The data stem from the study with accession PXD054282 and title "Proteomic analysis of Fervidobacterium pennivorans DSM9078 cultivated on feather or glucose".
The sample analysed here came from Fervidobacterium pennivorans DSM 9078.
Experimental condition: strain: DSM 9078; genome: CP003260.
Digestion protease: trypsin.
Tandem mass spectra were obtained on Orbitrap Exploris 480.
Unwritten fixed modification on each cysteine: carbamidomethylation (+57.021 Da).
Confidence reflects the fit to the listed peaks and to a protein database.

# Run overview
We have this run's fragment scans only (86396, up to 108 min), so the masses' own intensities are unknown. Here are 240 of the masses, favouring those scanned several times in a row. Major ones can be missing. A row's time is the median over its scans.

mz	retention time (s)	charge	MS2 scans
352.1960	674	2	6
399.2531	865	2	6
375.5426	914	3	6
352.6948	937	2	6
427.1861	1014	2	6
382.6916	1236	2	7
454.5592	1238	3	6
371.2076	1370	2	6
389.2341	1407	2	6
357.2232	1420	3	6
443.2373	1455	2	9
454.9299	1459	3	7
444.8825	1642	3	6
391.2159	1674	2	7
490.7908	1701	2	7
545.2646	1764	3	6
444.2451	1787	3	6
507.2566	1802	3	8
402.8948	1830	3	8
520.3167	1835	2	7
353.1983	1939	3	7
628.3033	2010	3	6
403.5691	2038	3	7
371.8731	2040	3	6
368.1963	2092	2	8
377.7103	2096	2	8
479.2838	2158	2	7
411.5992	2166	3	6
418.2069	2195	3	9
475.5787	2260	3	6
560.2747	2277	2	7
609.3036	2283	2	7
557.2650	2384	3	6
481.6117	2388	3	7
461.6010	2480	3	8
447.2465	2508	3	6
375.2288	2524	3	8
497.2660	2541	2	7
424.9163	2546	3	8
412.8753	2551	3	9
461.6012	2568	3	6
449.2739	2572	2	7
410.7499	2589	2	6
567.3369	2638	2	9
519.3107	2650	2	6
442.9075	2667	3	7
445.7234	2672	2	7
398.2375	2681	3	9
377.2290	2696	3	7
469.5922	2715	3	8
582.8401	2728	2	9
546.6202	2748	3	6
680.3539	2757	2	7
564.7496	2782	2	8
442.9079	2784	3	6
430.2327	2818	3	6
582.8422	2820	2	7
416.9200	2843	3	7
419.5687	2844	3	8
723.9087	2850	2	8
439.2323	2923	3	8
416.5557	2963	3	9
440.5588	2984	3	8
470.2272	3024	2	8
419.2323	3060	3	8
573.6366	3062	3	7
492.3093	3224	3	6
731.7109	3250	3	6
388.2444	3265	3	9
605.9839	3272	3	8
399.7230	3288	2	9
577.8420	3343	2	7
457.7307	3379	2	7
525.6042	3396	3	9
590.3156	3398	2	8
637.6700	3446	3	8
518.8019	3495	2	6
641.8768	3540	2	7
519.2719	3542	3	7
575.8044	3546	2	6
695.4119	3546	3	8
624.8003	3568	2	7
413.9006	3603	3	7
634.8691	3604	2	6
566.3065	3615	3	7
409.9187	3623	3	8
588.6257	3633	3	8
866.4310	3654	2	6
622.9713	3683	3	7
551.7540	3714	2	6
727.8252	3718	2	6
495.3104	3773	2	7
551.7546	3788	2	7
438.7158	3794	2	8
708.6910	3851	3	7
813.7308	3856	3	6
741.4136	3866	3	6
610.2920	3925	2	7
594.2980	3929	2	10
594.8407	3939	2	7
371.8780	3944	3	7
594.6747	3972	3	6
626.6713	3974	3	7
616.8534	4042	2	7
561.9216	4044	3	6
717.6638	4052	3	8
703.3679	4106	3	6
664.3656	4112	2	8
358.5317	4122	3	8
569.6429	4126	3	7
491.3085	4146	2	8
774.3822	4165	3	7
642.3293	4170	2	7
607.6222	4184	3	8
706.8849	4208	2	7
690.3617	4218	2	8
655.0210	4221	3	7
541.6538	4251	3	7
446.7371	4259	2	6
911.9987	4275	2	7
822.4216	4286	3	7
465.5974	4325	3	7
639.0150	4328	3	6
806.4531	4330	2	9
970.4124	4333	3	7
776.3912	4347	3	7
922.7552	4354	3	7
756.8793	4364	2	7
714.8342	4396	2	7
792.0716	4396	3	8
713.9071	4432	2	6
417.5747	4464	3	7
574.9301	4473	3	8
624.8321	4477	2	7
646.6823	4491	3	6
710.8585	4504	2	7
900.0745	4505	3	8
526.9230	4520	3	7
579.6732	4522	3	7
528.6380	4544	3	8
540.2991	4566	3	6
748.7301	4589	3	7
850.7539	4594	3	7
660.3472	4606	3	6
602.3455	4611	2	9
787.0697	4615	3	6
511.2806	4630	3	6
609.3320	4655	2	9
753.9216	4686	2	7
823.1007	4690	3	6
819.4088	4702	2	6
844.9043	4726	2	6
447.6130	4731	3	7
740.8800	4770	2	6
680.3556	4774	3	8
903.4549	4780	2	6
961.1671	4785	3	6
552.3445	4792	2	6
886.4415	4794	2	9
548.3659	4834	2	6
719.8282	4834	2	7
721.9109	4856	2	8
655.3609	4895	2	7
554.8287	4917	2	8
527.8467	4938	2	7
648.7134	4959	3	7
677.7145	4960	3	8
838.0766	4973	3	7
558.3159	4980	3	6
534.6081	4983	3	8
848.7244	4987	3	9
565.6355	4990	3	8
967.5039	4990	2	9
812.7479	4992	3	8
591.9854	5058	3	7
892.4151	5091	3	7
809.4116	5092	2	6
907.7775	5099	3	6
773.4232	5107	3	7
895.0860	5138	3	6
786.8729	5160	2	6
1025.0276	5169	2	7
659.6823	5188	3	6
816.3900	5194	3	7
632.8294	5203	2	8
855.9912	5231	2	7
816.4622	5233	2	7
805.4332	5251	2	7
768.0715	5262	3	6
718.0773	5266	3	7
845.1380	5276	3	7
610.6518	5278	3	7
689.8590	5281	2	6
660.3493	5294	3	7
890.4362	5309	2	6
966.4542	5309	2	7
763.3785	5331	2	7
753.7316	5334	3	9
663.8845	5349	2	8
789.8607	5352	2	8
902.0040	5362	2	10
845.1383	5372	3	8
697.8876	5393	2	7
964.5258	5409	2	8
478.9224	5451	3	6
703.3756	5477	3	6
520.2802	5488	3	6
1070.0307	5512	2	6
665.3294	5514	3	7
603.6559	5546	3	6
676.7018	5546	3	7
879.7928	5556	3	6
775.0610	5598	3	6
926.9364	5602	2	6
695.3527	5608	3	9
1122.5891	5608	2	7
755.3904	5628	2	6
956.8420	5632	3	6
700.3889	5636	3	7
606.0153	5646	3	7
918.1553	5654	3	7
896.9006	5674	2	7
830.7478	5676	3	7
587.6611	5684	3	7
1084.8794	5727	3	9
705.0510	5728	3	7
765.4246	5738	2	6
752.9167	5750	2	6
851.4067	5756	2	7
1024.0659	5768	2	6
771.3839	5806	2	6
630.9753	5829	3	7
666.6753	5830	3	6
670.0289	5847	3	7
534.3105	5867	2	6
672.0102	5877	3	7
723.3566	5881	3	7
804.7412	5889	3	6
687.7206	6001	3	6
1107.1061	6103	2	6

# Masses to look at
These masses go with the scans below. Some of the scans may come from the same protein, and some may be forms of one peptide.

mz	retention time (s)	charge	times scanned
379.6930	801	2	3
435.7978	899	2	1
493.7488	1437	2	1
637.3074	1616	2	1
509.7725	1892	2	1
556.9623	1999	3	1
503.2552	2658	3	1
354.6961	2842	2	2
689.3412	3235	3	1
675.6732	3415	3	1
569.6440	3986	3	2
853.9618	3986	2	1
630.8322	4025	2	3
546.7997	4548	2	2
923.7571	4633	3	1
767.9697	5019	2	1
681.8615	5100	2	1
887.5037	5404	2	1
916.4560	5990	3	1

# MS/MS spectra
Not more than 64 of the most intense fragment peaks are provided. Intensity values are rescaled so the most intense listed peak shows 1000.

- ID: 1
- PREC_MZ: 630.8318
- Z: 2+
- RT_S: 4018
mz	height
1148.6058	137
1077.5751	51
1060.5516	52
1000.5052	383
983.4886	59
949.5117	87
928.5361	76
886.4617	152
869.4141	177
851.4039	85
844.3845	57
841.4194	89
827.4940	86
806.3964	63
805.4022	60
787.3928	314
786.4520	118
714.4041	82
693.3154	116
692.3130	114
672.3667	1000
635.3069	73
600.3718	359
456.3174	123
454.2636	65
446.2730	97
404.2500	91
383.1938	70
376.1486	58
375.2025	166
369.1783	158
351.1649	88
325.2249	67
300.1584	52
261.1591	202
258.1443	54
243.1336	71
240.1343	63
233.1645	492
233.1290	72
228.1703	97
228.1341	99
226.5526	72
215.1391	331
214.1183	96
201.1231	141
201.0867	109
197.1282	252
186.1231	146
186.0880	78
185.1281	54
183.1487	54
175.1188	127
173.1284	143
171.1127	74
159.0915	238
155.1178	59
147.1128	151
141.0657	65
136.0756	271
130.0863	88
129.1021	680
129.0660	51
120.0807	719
Candidate sequences:
1) FLNVDPESAIR (confident, 99%)
Source protein: MazG family protein (Ferpe_1281, H9UCW8)
Fragment matches: 672.3667 = y6, 120.0807 = imm(F), 233.1645 = a2, 1000.5052 = y9, 787.3928 = y7, 261.1591 = b2, 375.2025 = b3, 886.4617 = y8, 175.1188 = y1, 446.2730 = y4

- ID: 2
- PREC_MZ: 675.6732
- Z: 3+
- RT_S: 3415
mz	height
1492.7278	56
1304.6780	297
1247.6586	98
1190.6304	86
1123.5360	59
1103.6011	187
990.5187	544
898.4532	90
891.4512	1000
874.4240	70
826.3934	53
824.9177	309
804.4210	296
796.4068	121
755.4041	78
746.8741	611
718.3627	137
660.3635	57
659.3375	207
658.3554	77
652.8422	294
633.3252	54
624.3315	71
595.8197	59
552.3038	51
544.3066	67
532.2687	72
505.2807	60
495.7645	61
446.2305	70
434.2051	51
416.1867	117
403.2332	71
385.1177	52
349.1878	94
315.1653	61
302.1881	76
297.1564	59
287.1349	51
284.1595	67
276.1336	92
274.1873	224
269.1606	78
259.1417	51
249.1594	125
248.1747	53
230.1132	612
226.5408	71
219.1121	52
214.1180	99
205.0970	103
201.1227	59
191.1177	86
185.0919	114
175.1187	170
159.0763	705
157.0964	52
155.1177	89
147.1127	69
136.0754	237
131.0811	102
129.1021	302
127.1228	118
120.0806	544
Candidate sequences:
1) TGAFGVGMGGSLVSGSKEEVR (confident, 99%)
Source protein: 2-keto-3-deoxy-phosphogluconate aldolase (Ferpe_0136, H9U9U8)
Fragment matches: 891.4512 = y8, 159.0763 = b2, 230.1132 = b3, 746.8741 = y15^2+, 990.5187 = y9, 120.0806 = imm(F), 824.9177 = y17^2+, 129.1021 = int. GV-CO, 1304.6780 = y13, 804.4210 = y7, 652.8422 = y13^2+, 274.1873 = y2, 1103.6011 = y10, 175.1187 = y1, 718.3627 = y14^2+, 796.4068 = y16^2+, 416.1867 = b5-H2O, 205.0970 = int. FG, 131.0811 = a2, 214.1180 = int. GVG, 1247.6586 = y12, 276.1336 = int. GAF, 898.4532 = y18^2+, 1190.6304 = y11, 191.1177 = int. AF-CO, 532.2687 = y4, 403.2332 = y3, 624.3315 = y12^2+, 446.2305 = y8^2+, 874.4240 = y8-NH3, 315.1653 = int. GGSL, 495.7645 = y9^2+, 595.8197 = y11^2+, 201.1227 = int. SL, 660.3635 = y5, 1492.7278 = y15, 219.1121 = int. AF, 157.0964 = int. GV, 552.3038 = y10^2+, 434.2051 = b5

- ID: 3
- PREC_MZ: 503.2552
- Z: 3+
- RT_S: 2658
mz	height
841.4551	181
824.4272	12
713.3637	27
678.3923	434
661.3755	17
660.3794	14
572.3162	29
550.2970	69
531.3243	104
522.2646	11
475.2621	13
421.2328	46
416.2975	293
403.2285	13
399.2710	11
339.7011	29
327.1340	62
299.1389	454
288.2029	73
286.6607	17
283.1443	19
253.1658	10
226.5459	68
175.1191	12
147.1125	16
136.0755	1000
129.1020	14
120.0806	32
Candidate sequences:
1) GHDLVIDADPSVGGR (leaning, 70%)
Source protein: Redox protein, regulator of disulfide bond formation (Ferpe_1181, H9UCN1), if the peptide is right
Fragment matches: 572.3162 = y6, 286.6607 = y6^2+, 475.2621 = y5, 175.1191 = y1, 522.2646 = b5

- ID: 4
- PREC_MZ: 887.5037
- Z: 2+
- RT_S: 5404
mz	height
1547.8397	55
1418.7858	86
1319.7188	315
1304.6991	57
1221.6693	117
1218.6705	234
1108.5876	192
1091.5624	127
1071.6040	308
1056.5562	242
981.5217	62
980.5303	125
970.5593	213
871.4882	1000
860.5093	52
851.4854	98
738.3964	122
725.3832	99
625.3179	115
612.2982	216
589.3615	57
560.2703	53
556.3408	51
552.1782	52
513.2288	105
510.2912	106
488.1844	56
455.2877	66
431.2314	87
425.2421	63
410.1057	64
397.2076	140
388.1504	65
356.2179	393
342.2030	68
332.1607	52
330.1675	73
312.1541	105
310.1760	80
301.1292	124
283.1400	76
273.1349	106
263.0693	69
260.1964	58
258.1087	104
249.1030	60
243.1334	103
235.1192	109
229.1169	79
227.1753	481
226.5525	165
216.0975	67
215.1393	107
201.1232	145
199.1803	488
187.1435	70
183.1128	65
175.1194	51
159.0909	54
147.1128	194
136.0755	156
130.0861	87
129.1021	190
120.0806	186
Candidate sequences:
1) LIEVTFTVPNATEVIK (confident, 99%)
Source protein: 2-keto-3-deoxy-phosphogluconate aldolase (Ferpe_0136, H9U9U8)
Fragment matches: 871.4882 = y8, 199.1803 = a2, 227.1753 = b2, 356.2179 = b3, 1319.7188 = y12, 1071.6040 = y10, 1218.6705 = y11, 612.2982 = int. PNATEV, 970.5593 = y9, 147.1128 = y1, 129.1021 = y1-H2O, 120.0806 = imm(F), 201.1232 = int. VT, 215.1393 = int. IE-CO, 513.2288 = int. PNATE, 312.1541 = int. EVT-H2O, 243.1334 = int. IE, 130.0861 = y1-NH3, 1418.7858 = y13, 229.1169 = int. EV, 283.1400 = int. PNA, 330.1675 = int. EVT, 342.2030 = int. IEV, 455.2877 = b4, 183.1128 = int. VT-H2O, 260.1964 = y2, 589.3615 = y5, 1547.8397 = y14, 556.3408 = b5
Likely interfering peptide: AADM(ox)M(ox)IQELLDLSYK, charge 2, m/z 886.93; its peaks: 258.1087 = b3, 310.1760 = y2, 397.2076 = y3, 510.2912 = y4, 552.1782 = b5, 625.3179 = y5, 851.4854 = y7, 980.5303 = y8, 1108.5876 = y9, 1221.6693 = y10

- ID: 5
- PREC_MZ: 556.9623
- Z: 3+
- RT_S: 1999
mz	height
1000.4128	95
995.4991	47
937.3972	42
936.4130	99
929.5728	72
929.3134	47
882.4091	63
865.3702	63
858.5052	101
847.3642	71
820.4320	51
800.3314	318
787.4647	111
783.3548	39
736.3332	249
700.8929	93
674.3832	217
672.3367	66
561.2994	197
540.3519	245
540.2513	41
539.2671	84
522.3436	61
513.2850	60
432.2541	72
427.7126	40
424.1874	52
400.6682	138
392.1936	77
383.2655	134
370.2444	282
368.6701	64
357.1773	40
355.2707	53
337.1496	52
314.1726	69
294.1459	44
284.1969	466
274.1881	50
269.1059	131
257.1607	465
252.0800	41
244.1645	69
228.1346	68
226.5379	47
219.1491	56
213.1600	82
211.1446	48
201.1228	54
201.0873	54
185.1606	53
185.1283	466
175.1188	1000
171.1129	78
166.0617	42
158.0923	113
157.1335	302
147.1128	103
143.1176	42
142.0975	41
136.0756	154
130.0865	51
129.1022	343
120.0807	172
Candidate sequences:
1) MHKDEVAALIEKER (confident, 99%)
Source protein: 2-keto-3-deoxy-phosphogluconate aldolase (Ferpe_0136, H9U9U8)
Fragment matches: 175.1188 = y1, 674.3832 = y5, 561.2994 = y4, 269.1059 = b2, 158.0923 = y1-NH3, 787.4647 = y6, 858.5052 = y7, 700.8929 = y12^2+, 432.2541 = y3, 882.4091 = b8, 513.2850 = y13^3+, 995.4991 = b9

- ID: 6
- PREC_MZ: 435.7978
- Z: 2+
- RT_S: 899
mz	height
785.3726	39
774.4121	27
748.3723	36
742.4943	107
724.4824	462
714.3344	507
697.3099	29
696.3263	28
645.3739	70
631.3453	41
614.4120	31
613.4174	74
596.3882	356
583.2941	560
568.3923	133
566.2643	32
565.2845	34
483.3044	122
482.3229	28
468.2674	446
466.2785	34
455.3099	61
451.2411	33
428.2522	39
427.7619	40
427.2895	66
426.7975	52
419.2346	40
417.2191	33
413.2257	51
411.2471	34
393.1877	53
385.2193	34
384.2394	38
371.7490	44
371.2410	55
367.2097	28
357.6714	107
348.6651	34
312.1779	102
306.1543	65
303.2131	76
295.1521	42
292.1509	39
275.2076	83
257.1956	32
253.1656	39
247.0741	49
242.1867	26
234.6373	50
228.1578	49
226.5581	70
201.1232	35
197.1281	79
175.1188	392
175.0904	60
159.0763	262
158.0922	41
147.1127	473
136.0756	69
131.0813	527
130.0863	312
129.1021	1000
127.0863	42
Candidate sequences:
1) IRNVLKK (tentative, 40%)
Source protein: 2-keto-3-deoxy-phosphogluconate aldolase (Ferpe_0136, H9U9U8), if the peptide is right
Fragment matches: 129.1021 = y1-H2O, 147.1127 = y1, 724.4824 = b6, 596.3882 = b5, 130.0863 = y1-NH3, 568.3923 = a5, 483.3044 = b4, 275.2076 = y2, 455.3099 = a4, 253.1656 = b2-NH3, 384.2394 = b3, 466.2785 = b4-NH3, 257.1956 = y2-H2O, 367.2097 = b3-NH3

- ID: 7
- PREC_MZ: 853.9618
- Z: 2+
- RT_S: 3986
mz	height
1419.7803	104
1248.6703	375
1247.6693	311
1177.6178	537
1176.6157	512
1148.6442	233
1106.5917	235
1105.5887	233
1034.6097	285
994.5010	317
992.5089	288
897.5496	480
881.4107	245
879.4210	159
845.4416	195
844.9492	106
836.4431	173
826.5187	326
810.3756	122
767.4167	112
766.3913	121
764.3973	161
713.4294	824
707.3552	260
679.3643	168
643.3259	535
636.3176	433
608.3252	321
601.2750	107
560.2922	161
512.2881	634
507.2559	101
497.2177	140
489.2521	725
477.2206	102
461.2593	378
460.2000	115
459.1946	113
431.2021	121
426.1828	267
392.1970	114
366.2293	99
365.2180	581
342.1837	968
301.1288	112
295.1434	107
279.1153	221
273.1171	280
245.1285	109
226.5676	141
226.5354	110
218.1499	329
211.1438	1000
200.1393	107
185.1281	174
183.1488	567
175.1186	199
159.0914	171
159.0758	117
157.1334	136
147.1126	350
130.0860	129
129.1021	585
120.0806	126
Candidate sequences:
1) SSIGDVNHALPGLSLAR (confident, 99%)
Source protein: MazG family protein (Ferpe_1281, H9UCW8)
Fragment matches: 713.4294 = y7, 897.5496 = y9, 826.5187 = y8, 994.5010 = b10, 1034.6097 = y10, 881.4107 = b9, 1148.6442 = y11, 175.1186 = y1, 845.4416 = precursor-NH3^2+, 810.3756 = b8, 460.2000 = b5, 844.9492 = precursor-H2O^2+, 1419.7803 = y14

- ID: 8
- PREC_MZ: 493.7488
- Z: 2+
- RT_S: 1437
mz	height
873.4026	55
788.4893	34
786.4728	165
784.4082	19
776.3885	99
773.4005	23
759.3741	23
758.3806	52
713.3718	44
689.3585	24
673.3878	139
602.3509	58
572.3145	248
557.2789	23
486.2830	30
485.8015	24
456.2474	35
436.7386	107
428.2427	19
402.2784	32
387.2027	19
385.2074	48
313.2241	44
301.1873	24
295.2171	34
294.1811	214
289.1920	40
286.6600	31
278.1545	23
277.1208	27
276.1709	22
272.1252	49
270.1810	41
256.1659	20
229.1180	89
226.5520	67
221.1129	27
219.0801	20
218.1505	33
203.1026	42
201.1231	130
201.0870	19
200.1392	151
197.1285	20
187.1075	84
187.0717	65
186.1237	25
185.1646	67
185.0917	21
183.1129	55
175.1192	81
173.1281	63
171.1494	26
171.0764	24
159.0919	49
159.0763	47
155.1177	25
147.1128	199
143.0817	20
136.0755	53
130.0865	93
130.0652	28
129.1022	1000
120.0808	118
Candidate sequences:
1) IDADPSVGGR (tentative, 55%)
Source protein: Redox protein, regulator of disulfide bond formation (Ferpe_1181, H9UCN1), if the peptide is right
Fragment matches: 572.3145 = y6, 201.1231 = a2, 229.1180 = b2, 175.1192 = y1, 873.4026 = y9, 758.3806 = y8, 286.6600 = y6^2+

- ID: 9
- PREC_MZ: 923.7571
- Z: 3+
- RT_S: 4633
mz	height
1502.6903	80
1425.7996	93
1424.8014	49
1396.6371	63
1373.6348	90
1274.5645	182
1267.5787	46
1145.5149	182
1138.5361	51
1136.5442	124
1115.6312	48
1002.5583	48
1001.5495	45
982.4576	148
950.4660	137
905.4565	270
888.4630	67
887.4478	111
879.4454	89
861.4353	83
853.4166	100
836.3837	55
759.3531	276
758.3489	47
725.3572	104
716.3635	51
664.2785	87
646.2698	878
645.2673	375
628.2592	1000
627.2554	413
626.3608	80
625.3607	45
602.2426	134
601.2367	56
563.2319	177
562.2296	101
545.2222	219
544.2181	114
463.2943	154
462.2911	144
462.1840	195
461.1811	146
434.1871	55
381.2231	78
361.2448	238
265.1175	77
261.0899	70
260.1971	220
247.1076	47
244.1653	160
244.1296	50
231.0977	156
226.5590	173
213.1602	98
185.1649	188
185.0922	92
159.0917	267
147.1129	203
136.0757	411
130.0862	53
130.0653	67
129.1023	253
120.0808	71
Candidate sequences:
1) VIDKMESFWMEVEYEQSQEHPK (confident, 99%)
Source protein: Redox protein, regulator of disulfide bond formation (Ferpe_1181, H9UCN1)
Fragment matches: 136.0757 = imm(Y), 159.0917 = imm(W), 129.1023 = y1-H2O, 147.1129 = y1, 185.1649 = a2, 1145.5149 = y9, 1274.5645 = y10, 244.1653 = y2, 982.4576 = y8, 950.4660 = b8, 1136.5442 = b9, 725.3572 = y6, 853.4166 = y7, 213.1602 = b2, 1373.6348 = y11, 381.2231 = y3, 120.0808 = imm(F), 1396.6371 = b11, 836.3837 = y7-NH3, 130.0862 = y1-NH3, 716.3635 = b6, 1267.5787 = b10

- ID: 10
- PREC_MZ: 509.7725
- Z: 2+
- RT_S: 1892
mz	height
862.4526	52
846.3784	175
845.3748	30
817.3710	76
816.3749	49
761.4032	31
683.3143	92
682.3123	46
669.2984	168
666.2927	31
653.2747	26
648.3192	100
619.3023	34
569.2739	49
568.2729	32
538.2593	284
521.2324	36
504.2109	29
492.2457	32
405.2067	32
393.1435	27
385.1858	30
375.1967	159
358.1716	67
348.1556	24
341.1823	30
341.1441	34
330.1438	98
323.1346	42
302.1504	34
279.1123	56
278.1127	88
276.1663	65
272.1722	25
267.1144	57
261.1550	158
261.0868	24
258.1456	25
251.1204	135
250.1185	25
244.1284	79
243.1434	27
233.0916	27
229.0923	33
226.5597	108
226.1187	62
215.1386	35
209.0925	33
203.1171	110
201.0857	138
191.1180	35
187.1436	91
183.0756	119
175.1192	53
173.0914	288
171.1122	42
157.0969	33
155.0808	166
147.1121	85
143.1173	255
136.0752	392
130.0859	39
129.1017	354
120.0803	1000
Candidate sequences:
1) GVTLSEEGVK (tentative, 40%)
Source protein: 2-keto-3-deoxy-phosphogluconate aldolase (Ferpe_0136, H9U9U8), if the peptide is right
Fragment matches: 129.1017 = a2, 648.3192 = y6, 147.1121 = y1, 862.4526 = y8, 130.0859 = y1-NH3, 157.0969 = b2, 761.4032 = y7, 258.1456 = b3
Likely interfering peptide: EAFMYNNK, charge 2, m/z 508.73; its peaks: 201.0857 = b2, 261.1550 = y2, 348.1556 = b3, 375.1967 = y3, 538.2593 = y4, 669.2984 = y5, 816.3749 = y6

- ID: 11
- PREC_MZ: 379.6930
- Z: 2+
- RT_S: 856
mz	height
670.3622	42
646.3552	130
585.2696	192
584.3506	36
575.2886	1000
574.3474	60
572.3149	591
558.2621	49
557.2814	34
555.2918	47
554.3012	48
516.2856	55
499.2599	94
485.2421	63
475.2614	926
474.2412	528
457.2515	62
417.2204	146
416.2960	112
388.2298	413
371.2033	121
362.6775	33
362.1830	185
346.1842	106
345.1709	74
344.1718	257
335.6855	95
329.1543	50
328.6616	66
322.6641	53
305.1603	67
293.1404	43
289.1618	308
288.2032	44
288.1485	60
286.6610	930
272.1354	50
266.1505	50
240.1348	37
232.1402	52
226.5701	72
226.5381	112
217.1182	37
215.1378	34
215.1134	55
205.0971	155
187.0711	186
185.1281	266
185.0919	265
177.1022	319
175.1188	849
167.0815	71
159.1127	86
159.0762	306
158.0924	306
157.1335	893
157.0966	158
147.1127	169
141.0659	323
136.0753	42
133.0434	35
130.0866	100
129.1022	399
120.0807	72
Candidate sequences:
1) ADPSVGGR (confident, 99%)
Source protein: Redox protein, regulator of disulfide bond formation (Ferpe_1181, H9UCN1)
Fragment matches: 286.6610 = y6^2+, 475.2614 = y5, 175.1188 = y1, 572.3149 = y6, 388.2298 = y4, 129.1022 = int. VG-CO, 289.1618 = y3, 159.0762 = a2, 158.0924 = y1-NH3, 185.0919 = int. PS, 344.1718 = y7^2+, 187.0711 = b2, 157.0966 = int. VG, 371.2033 = y4-NH3, 167.0815 = int. PS-H2O, 457.2515 = y5-H2O, 215.1134 = y2-NH3, 232.1402 = y2, 272.1354 = y3-NH3, 554.3012 = y6-H2O, 555.2918 = y6-NH3

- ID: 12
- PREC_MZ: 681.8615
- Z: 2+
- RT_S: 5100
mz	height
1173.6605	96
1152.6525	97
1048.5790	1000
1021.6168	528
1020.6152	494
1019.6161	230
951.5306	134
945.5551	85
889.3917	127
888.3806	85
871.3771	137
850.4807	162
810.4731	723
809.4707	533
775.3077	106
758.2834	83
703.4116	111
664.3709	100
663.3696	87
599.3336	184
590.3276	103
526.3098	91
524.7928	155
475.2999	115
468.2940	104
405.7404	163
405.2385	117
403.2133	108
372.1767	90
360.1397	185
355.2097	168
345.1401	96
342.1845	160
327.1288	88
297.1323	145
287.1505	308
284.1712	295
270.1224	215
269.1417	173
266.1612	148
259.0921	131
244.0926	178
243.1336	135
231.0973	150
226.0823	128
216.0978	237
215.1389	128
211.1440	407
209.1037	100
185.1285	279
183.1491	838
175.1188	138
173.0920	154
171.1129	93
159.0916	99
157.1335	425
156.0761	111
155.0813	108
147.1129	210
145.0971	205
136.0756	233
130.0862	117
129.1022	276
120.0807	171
Candidate sequences: unidentified

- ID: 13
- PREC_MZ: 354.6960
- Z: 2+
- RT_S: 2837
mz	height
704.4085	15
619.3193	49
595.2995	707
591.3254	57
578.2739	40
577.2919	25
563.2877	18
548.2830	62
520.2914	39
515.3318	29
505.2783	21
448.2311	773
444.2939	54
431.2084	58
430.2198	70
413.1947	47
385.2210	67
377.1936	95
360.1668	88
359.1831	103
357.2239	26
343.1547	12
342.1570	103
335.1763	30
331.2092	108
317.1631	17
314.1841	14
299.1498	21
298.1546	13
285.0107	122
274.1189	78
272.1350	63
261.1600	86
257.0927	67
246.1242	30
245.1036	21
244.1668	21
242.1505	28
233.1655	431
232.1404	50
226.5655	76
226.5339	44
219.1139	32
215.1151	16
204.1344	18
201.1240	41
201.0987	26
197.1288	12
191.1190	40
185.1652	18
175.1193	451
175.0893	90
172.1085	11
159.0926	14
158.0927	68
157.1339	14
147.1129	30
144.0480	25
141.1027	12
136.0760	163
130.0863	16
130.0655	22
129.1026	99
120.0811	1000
Candidate sequences: none found

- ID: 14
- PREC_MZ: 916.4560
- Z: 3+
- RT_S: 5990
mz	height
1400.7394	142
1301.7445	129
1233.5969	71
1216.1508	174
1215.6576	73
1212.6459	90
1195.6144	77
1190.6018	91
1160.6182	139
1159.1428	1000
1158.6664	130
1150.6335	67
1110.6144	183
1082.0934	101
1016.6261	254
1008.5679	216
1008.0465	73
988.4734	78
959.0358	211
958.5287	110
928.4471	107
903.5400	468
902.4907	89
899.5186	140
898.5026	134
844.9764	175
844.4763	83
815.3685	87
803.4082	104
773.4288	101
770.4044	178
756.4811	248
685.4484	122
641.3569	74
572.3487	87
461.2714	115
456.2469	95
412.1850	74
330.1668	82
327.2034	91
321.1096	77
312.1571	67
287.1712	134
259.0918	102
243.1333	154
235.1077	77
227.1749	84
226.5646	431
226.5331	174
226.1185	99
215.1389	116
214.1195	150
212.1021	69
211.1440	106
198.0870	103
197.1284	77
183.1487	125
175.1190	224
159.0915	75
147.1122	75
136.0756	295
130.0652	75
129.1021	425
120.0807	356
Candidate sequences:
1) NAKNEEEIEEEMGDLLFAIVNLAR (fairly confident, 90%)
Source protein: MazG family protein (Ferpe_1281, H9UCW8)
Fragment matches: 903.5400 = y8, 120.0807 = imm(F), 1016.6261 = y9, 756.4811 = y7, 175.1190 = y1, 1301.7445 = y12, 685.4484 = y6, 928.4471 = b8, 327.2034 = int. IVN, 815.3685 = b7, 572.3487 = y5

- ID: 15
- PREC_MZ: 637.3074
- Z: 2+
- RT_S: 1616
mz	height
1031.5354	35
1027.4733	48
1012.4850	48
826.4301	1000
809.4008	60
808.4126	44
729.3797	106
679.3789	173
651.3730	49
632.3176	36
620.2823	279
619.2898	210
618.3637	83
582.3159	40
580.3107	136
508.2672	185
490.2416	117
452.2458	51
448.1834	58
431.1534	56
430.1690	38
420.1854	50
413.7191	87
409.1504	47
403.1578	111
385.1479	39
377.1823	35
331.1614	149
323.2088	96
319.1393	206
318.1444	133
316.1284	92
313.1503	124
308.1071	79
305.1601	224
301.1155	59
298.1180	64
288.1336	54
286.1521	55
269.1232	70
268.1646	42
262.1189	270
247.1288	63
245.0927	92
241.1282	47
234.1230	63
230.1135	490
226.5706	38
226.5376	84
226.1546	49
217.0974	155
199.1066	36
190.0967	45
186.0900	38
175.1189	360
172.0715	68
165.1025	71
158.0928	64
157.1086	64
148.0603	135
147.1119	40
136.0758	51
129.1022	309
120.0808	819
Candidate sequences:
1) FNGEPPKEQVE (confident, 99%)
Source protein: Redox protein, regulator of disulfide bond formation (Ferpe_1181, H9UCN1)
Fragment matches: 826.4301 = y7, 120.0808 = imm(F), 262.1189 = b2, 319.1393 = b3, 679.3789 = int. PPKEQV, 580.3107 = int. PPKEQ, 148.0603 = y1, 729.3797 = y6, 323.2088 = int. PPK, 245.0927 = b2-NH3, 413.7191 = y7^2+, 172.0715 = int. NG, 234.1230 = a2, 247.1288 = y2, 809.4008 = y7-NH3, 301.1155 = int. NGE, 448.1834 = b4, 431.1534 = b4-NH3, 420.1854 = a4, 226.1546 = int. PK, 1012.4850 = y9, 1027.4733 = b9, 808.4126 = y7-H2O, 430.1690 = b4-H2O, 632.3176 = y5, 377.1823 = b7-NH3^2+

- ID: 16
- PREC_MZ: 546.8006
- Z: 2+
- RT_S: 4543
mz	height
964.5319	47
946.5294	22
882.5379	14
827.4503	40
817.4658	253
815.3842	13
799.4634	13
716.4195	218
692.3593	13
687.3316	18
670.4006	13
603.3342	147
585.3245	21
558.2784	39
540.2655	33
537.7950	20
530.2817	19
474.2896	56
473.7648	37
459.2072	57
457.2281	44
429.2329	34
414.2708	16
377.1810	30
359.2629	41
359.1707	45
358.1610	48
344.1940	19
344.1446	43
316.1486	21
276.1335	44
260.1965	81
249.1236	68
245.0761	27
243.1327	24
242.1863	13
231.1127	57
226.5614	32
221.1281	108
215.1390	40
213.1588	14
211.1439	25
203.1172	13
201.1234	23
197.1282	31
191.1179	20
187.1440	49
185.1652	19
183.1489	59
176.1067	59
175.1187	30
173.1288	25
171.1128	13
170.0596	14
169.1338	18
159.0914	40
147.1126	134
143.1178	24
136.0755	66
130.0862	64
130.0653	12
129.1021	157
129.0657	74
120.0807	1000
Candidate sequences:
1) GAFTIEDVIK (confident, 99%)
Source protein: MazG family protein (Ferpe_1281, H9UCW8)
Fragment matches: 120.0807 = imm(F), 817.4658 = y7, 716.4195 = y6, 129.1021 = y1-H2O, 603.3342 = y5, 147.1126 = y1, 221.1281 = int. FT-CO, 260.1965 = y2, 129.0657 = b2, 249.1236 = int. FT, 130.0862 = y1-NH3, 231.1127 = int. FT-H2O, 459.2072 = int. TIED, 474.2896 = y4, 187.1440 = int. TI-CO, 358.1610 = int. IED, 964.5319 = y8, 359.1707 = b4-H2O, 276.1335 = b3, 457.2281 = int. IEDV, 344.1446 = int. EDV, 359.2629 = y3, 215.1390 = int. TI, 473.7648 = y8-H2O^2+, 197.1282 = int. TI-H2O, 377.1810 = b4, 245.0761 = int. ED, 243.1327 = int. IE, 946.5294 = y8-H2O, 585.3245 = y5-H2O, 537.7950 = precursor-H2O^2+, 185.1652 = int. VI-CO, 213.1588 = int. VI, 815.3842 = b8-H2O, 242.1863 = y2-H2O

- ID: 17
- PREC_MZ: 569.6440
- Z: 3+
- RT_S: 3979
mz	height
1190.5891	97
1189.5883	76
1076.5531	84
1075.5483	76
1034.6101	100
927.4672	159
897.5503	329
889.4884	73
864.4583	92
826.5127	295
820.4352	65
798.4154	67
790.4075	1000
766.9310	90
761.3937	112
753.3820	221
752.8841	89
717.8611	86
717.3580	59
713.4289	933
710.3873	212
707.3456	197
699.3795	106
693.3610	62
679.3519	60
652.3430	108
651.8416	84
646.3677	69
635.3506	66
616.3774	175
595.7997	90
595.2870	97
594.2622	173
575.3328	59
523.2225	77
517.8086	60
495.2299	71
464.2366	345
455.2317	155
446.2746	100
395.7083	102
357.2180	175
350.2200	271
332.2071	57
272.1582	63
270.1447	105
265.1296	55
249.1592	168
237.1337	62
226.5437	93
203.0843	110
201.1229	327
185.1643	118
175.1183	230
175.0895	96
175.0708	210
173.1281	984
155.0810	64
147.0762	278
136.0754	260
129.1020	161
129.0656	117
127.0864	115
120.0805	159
The same neutral mass as scan 7, at another charge and at about the same time. Shared peaks include that scan's y1, y7, y8, y9 and y10.
Candidate sequences:
1) SSIGDVNHALPGLSLAR (confident, 99%)
Source protein: MazG family protein (Ferpe_1281, H9UCW8)
Fragment matches: 713.4289 = y7, 897.5503 = y9, 826.5127 = y8, 147.0762 = a2, 175.1183 = y1, 710.3873 = y14^2+, 175.0708 = b2, 616.3774 = y6, 357.2180 = y7^2+, 270.1447 = b3-H2O, 1034.6101 = y10, 446.2746 = y4, 766.9310 = y15^2+, 517.8086 = y10^2+
Likely interfering peptide: SLAMLNGEKDATWLR, charge 3, m/z 568.96; its peaks: 201.1229 = b2, 272.1582 = b3, 575.3328 = y4, 646.3677 = y5, 761.3937 = y6, 889.4884 = y7, 1075.5483 = y9, 1189.5883 = y10

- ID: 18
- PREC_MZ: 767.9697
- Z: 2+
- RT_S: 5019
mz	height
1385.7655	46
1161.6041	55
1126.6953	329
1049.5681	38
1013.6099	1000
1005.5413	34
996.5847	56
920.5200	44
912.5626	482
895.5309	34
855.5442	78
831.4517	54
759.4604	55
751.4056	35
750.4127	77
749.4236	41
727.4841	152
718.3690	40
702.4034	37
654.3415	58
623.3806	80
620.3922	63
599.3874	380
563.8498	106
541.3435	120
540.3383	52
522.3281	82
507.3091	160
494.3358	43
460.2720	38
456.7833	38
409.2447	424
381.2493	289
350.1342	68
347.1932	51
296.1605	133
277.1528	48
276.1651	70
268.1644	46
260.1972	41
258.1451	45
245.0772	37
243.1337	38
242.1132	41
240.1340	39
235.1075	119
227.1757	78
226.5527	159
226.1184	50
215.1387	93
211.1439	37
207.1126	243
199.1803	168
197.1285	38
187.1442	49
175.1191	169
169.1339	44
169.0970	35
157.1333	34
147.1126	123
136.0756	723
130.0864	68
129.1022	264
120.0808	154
Candidate sequences: unassigned

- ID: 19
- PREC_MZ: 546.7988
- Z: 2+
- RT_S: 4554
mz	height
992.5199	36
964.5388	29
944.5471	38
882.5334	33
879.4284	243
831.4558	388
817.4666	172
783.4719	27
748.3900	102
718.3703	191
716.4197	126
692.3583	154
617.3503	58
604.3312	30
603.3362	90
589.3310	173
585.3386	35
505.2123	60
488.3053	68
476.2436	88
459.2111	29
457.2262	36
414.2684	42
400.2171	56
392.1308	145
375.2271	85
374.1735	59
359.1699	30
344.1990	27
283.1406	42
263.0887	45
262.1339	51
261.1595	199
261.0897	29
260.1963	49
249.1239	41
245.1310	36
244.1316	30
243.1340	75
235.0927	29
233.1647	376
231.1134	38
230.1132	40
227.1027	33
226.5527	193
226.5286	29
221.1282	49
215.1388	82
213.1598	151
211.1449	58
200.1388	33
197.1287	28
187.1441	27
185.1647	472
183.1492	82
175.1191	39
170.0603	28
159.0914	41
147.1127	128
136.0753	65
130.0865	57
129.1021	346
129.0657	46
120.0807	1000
The same precursor as scan 16 and at about the same time. Shared peaks include scan 16's b2, y1, y2, y5, y6, y7 and y8.
Candidate sequences:
1) GAFTIEDVIK (fairly confident, 95%)
Source protein: MazG family protein (Ferpe_1281, H9UCW8)
Fragment matches: 120.0807 = imm(F), 129.1021 = y1-H2O, 817.4666 = y7, 147.1127 = y1, 716.4197 = y6, 603.3362 = y5, 130.0865 = y1-NH3, 260.1963 = y2, 129.0657 = b2, 457.2262 = int. IEDV, 359.1699 = b4-H2O, 964.5388 = y8, 459.2111 = int. TIED
Likely interfering peptide: VIMMEILDK, charge 2, m/z 546.30; its peaks: 213.1598 = b2, 344.1990 = b3, 375.2271 = y3, 488.3053 = y4, 617.3503 = y5, 748.3900 = y6, 879.4284 = y7, 992.5199 = y8

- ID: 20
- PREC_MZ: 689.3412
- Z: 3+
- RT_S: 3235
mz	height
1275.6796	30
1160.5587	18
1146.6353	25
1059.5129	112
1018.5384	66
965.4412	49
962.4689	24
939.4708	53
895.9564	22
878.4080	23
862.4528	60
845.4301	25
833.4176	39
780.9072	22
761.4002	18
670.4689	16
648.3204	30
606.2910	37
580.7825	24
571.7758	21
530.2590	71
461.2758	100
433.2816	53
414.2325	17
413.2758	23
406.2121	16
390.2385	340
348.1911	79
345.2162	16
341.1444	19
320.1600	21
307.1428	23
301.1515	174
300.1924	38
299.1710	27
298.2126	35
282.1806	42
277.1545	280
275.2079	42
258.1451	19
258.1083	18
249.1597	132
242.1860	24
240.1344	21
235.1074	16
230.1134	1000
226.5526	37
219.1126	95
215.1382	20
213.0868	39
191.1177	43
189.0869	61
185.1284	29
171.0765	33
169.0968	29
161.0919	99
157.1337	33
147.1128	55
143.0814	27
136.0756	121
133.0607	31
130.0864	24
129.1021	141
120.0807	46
Candidate sequences:
1) TSSTEDAVEKGVTLSEEGVK (confident, 99%)
Source protein: 2-keto-3-deoxy-phosphogluconate aldolase (Ferpe_0136, H9U9U8)
Fragment matches: 129.1021 = y1-H2O, 161.0919 = a2, 1018.5384 = y10, 189.0869 = b2, 862.4528 = y8, 147.1128 = y1, 939.4708 = y18^2+, 171.0765 = b2-H2O, 648.3204 = y6, 1275.6796 = y12, 845.4301 = y16^2+, 1146.6353 = y11, 130.0864 = y1-NH3, 895.9564 = y17^2+, 780.9072 = y15^2+, 761.4002 = y7, 258.1083 = b3-H2O, 414.2325 = y4-H2O

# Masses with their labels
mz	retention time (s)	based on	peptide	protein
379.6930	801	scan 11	ADPSVGGR	Redox protein, regulator of disulfide bond formation (H9UCN1)
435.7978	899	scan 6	IRNVLKK (only a guess)	2-keto-3-deoxy-phosphogluconate aldolase (H9U9U8), if the peptide is right
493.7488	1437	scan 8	IDADPSVGGR (uncertain)	Redox protein, regulator of disulfide bond formation (H9UCN1), if the peptide is right
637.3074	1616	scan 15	FNGEPPKEQVE	Redox protein, regulator of disulfide bond formation (H9UCN1)
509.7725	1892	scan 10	GVTLSEEGVK (only a guess)	2-keto-3-deoxy-phosphogluconate aldolase (H9U9U8), if the peptide is right
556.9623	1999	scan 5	MHKDEVAALIEKER	2-keto-3-deoxy-phosphogluconate aldolase (H9U9U8)
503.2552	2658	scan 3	GHDLVIDADPSVGGR (uncertain)	Redox protein, regulator of disulfide bond formation (H9UCN1), if the peptide is right
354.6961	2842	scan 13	unknown	-
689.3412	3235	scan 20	TSSTEDAVEKGVTLSEEGVK	2-keto-3-deoxy-phosphogluconate aldolase (H9U9U8)
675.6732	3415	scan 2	TGAFGVGMGGSLVSGSKEEVR	2-keto-3-deoxy-phosphogluconate aldolase (H9U9U8)
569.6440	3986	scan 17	SSIGDVNHALPGLSLAR	MazG family protein (H9UCW8)
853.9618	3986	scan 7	SSIGDVNHALPGLSLAR	MazG family protein (H9UCW8)
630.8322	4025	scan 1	FLNVDPESAIR	MazG family protein (H9UCW8)
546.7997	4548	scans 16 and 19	GAFTIEDVIK	MazG family protein (H9UCW8)
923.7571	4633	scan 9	VIDKMESFWMEVEYEQSQEHPK	Redox protein, regulator of disulfide bond formation (H9UCN1)
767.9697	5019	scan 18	unknown	-
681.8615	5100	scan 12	unknown	-
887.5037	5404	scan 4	LIEVTFTVPNATEVIK	2-keto-3-deoxy-phosphogluconate aldolase (H9U9U8)
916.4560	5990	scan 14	NAKNEEEIEEEMGDLLFAIVNLAR	MazG family protein (H9UCW8)

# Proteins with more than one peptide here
- Scans 1, 7, 14, 16, 17 and 19: 4 peptides of MazG family protein (Ferpe_1281, H9UCW8). These scans cover residues 78-87, 126-142 and 174-208 of its 261 residues.
- Scans 2, 4, 5 and 20: 4 peptides of 2-keto-3-deoxy-phosphogluconate aldolase (Ferpe_0136, H9U9U8). These scans cover residues 1-14, 21-56 and 172-192 of its 206 residues. Scans 6 and 10 may belong here too.
- Scans 9, 11 and 15: 3 peptides of Redox protein, regulator of disulfide bond formation (Ferpe_1181, H9UCN1). These scans cover residues 28-35, 66-87 and 100-110 of its 141 residues. Scans 3 and 8 may belong here too.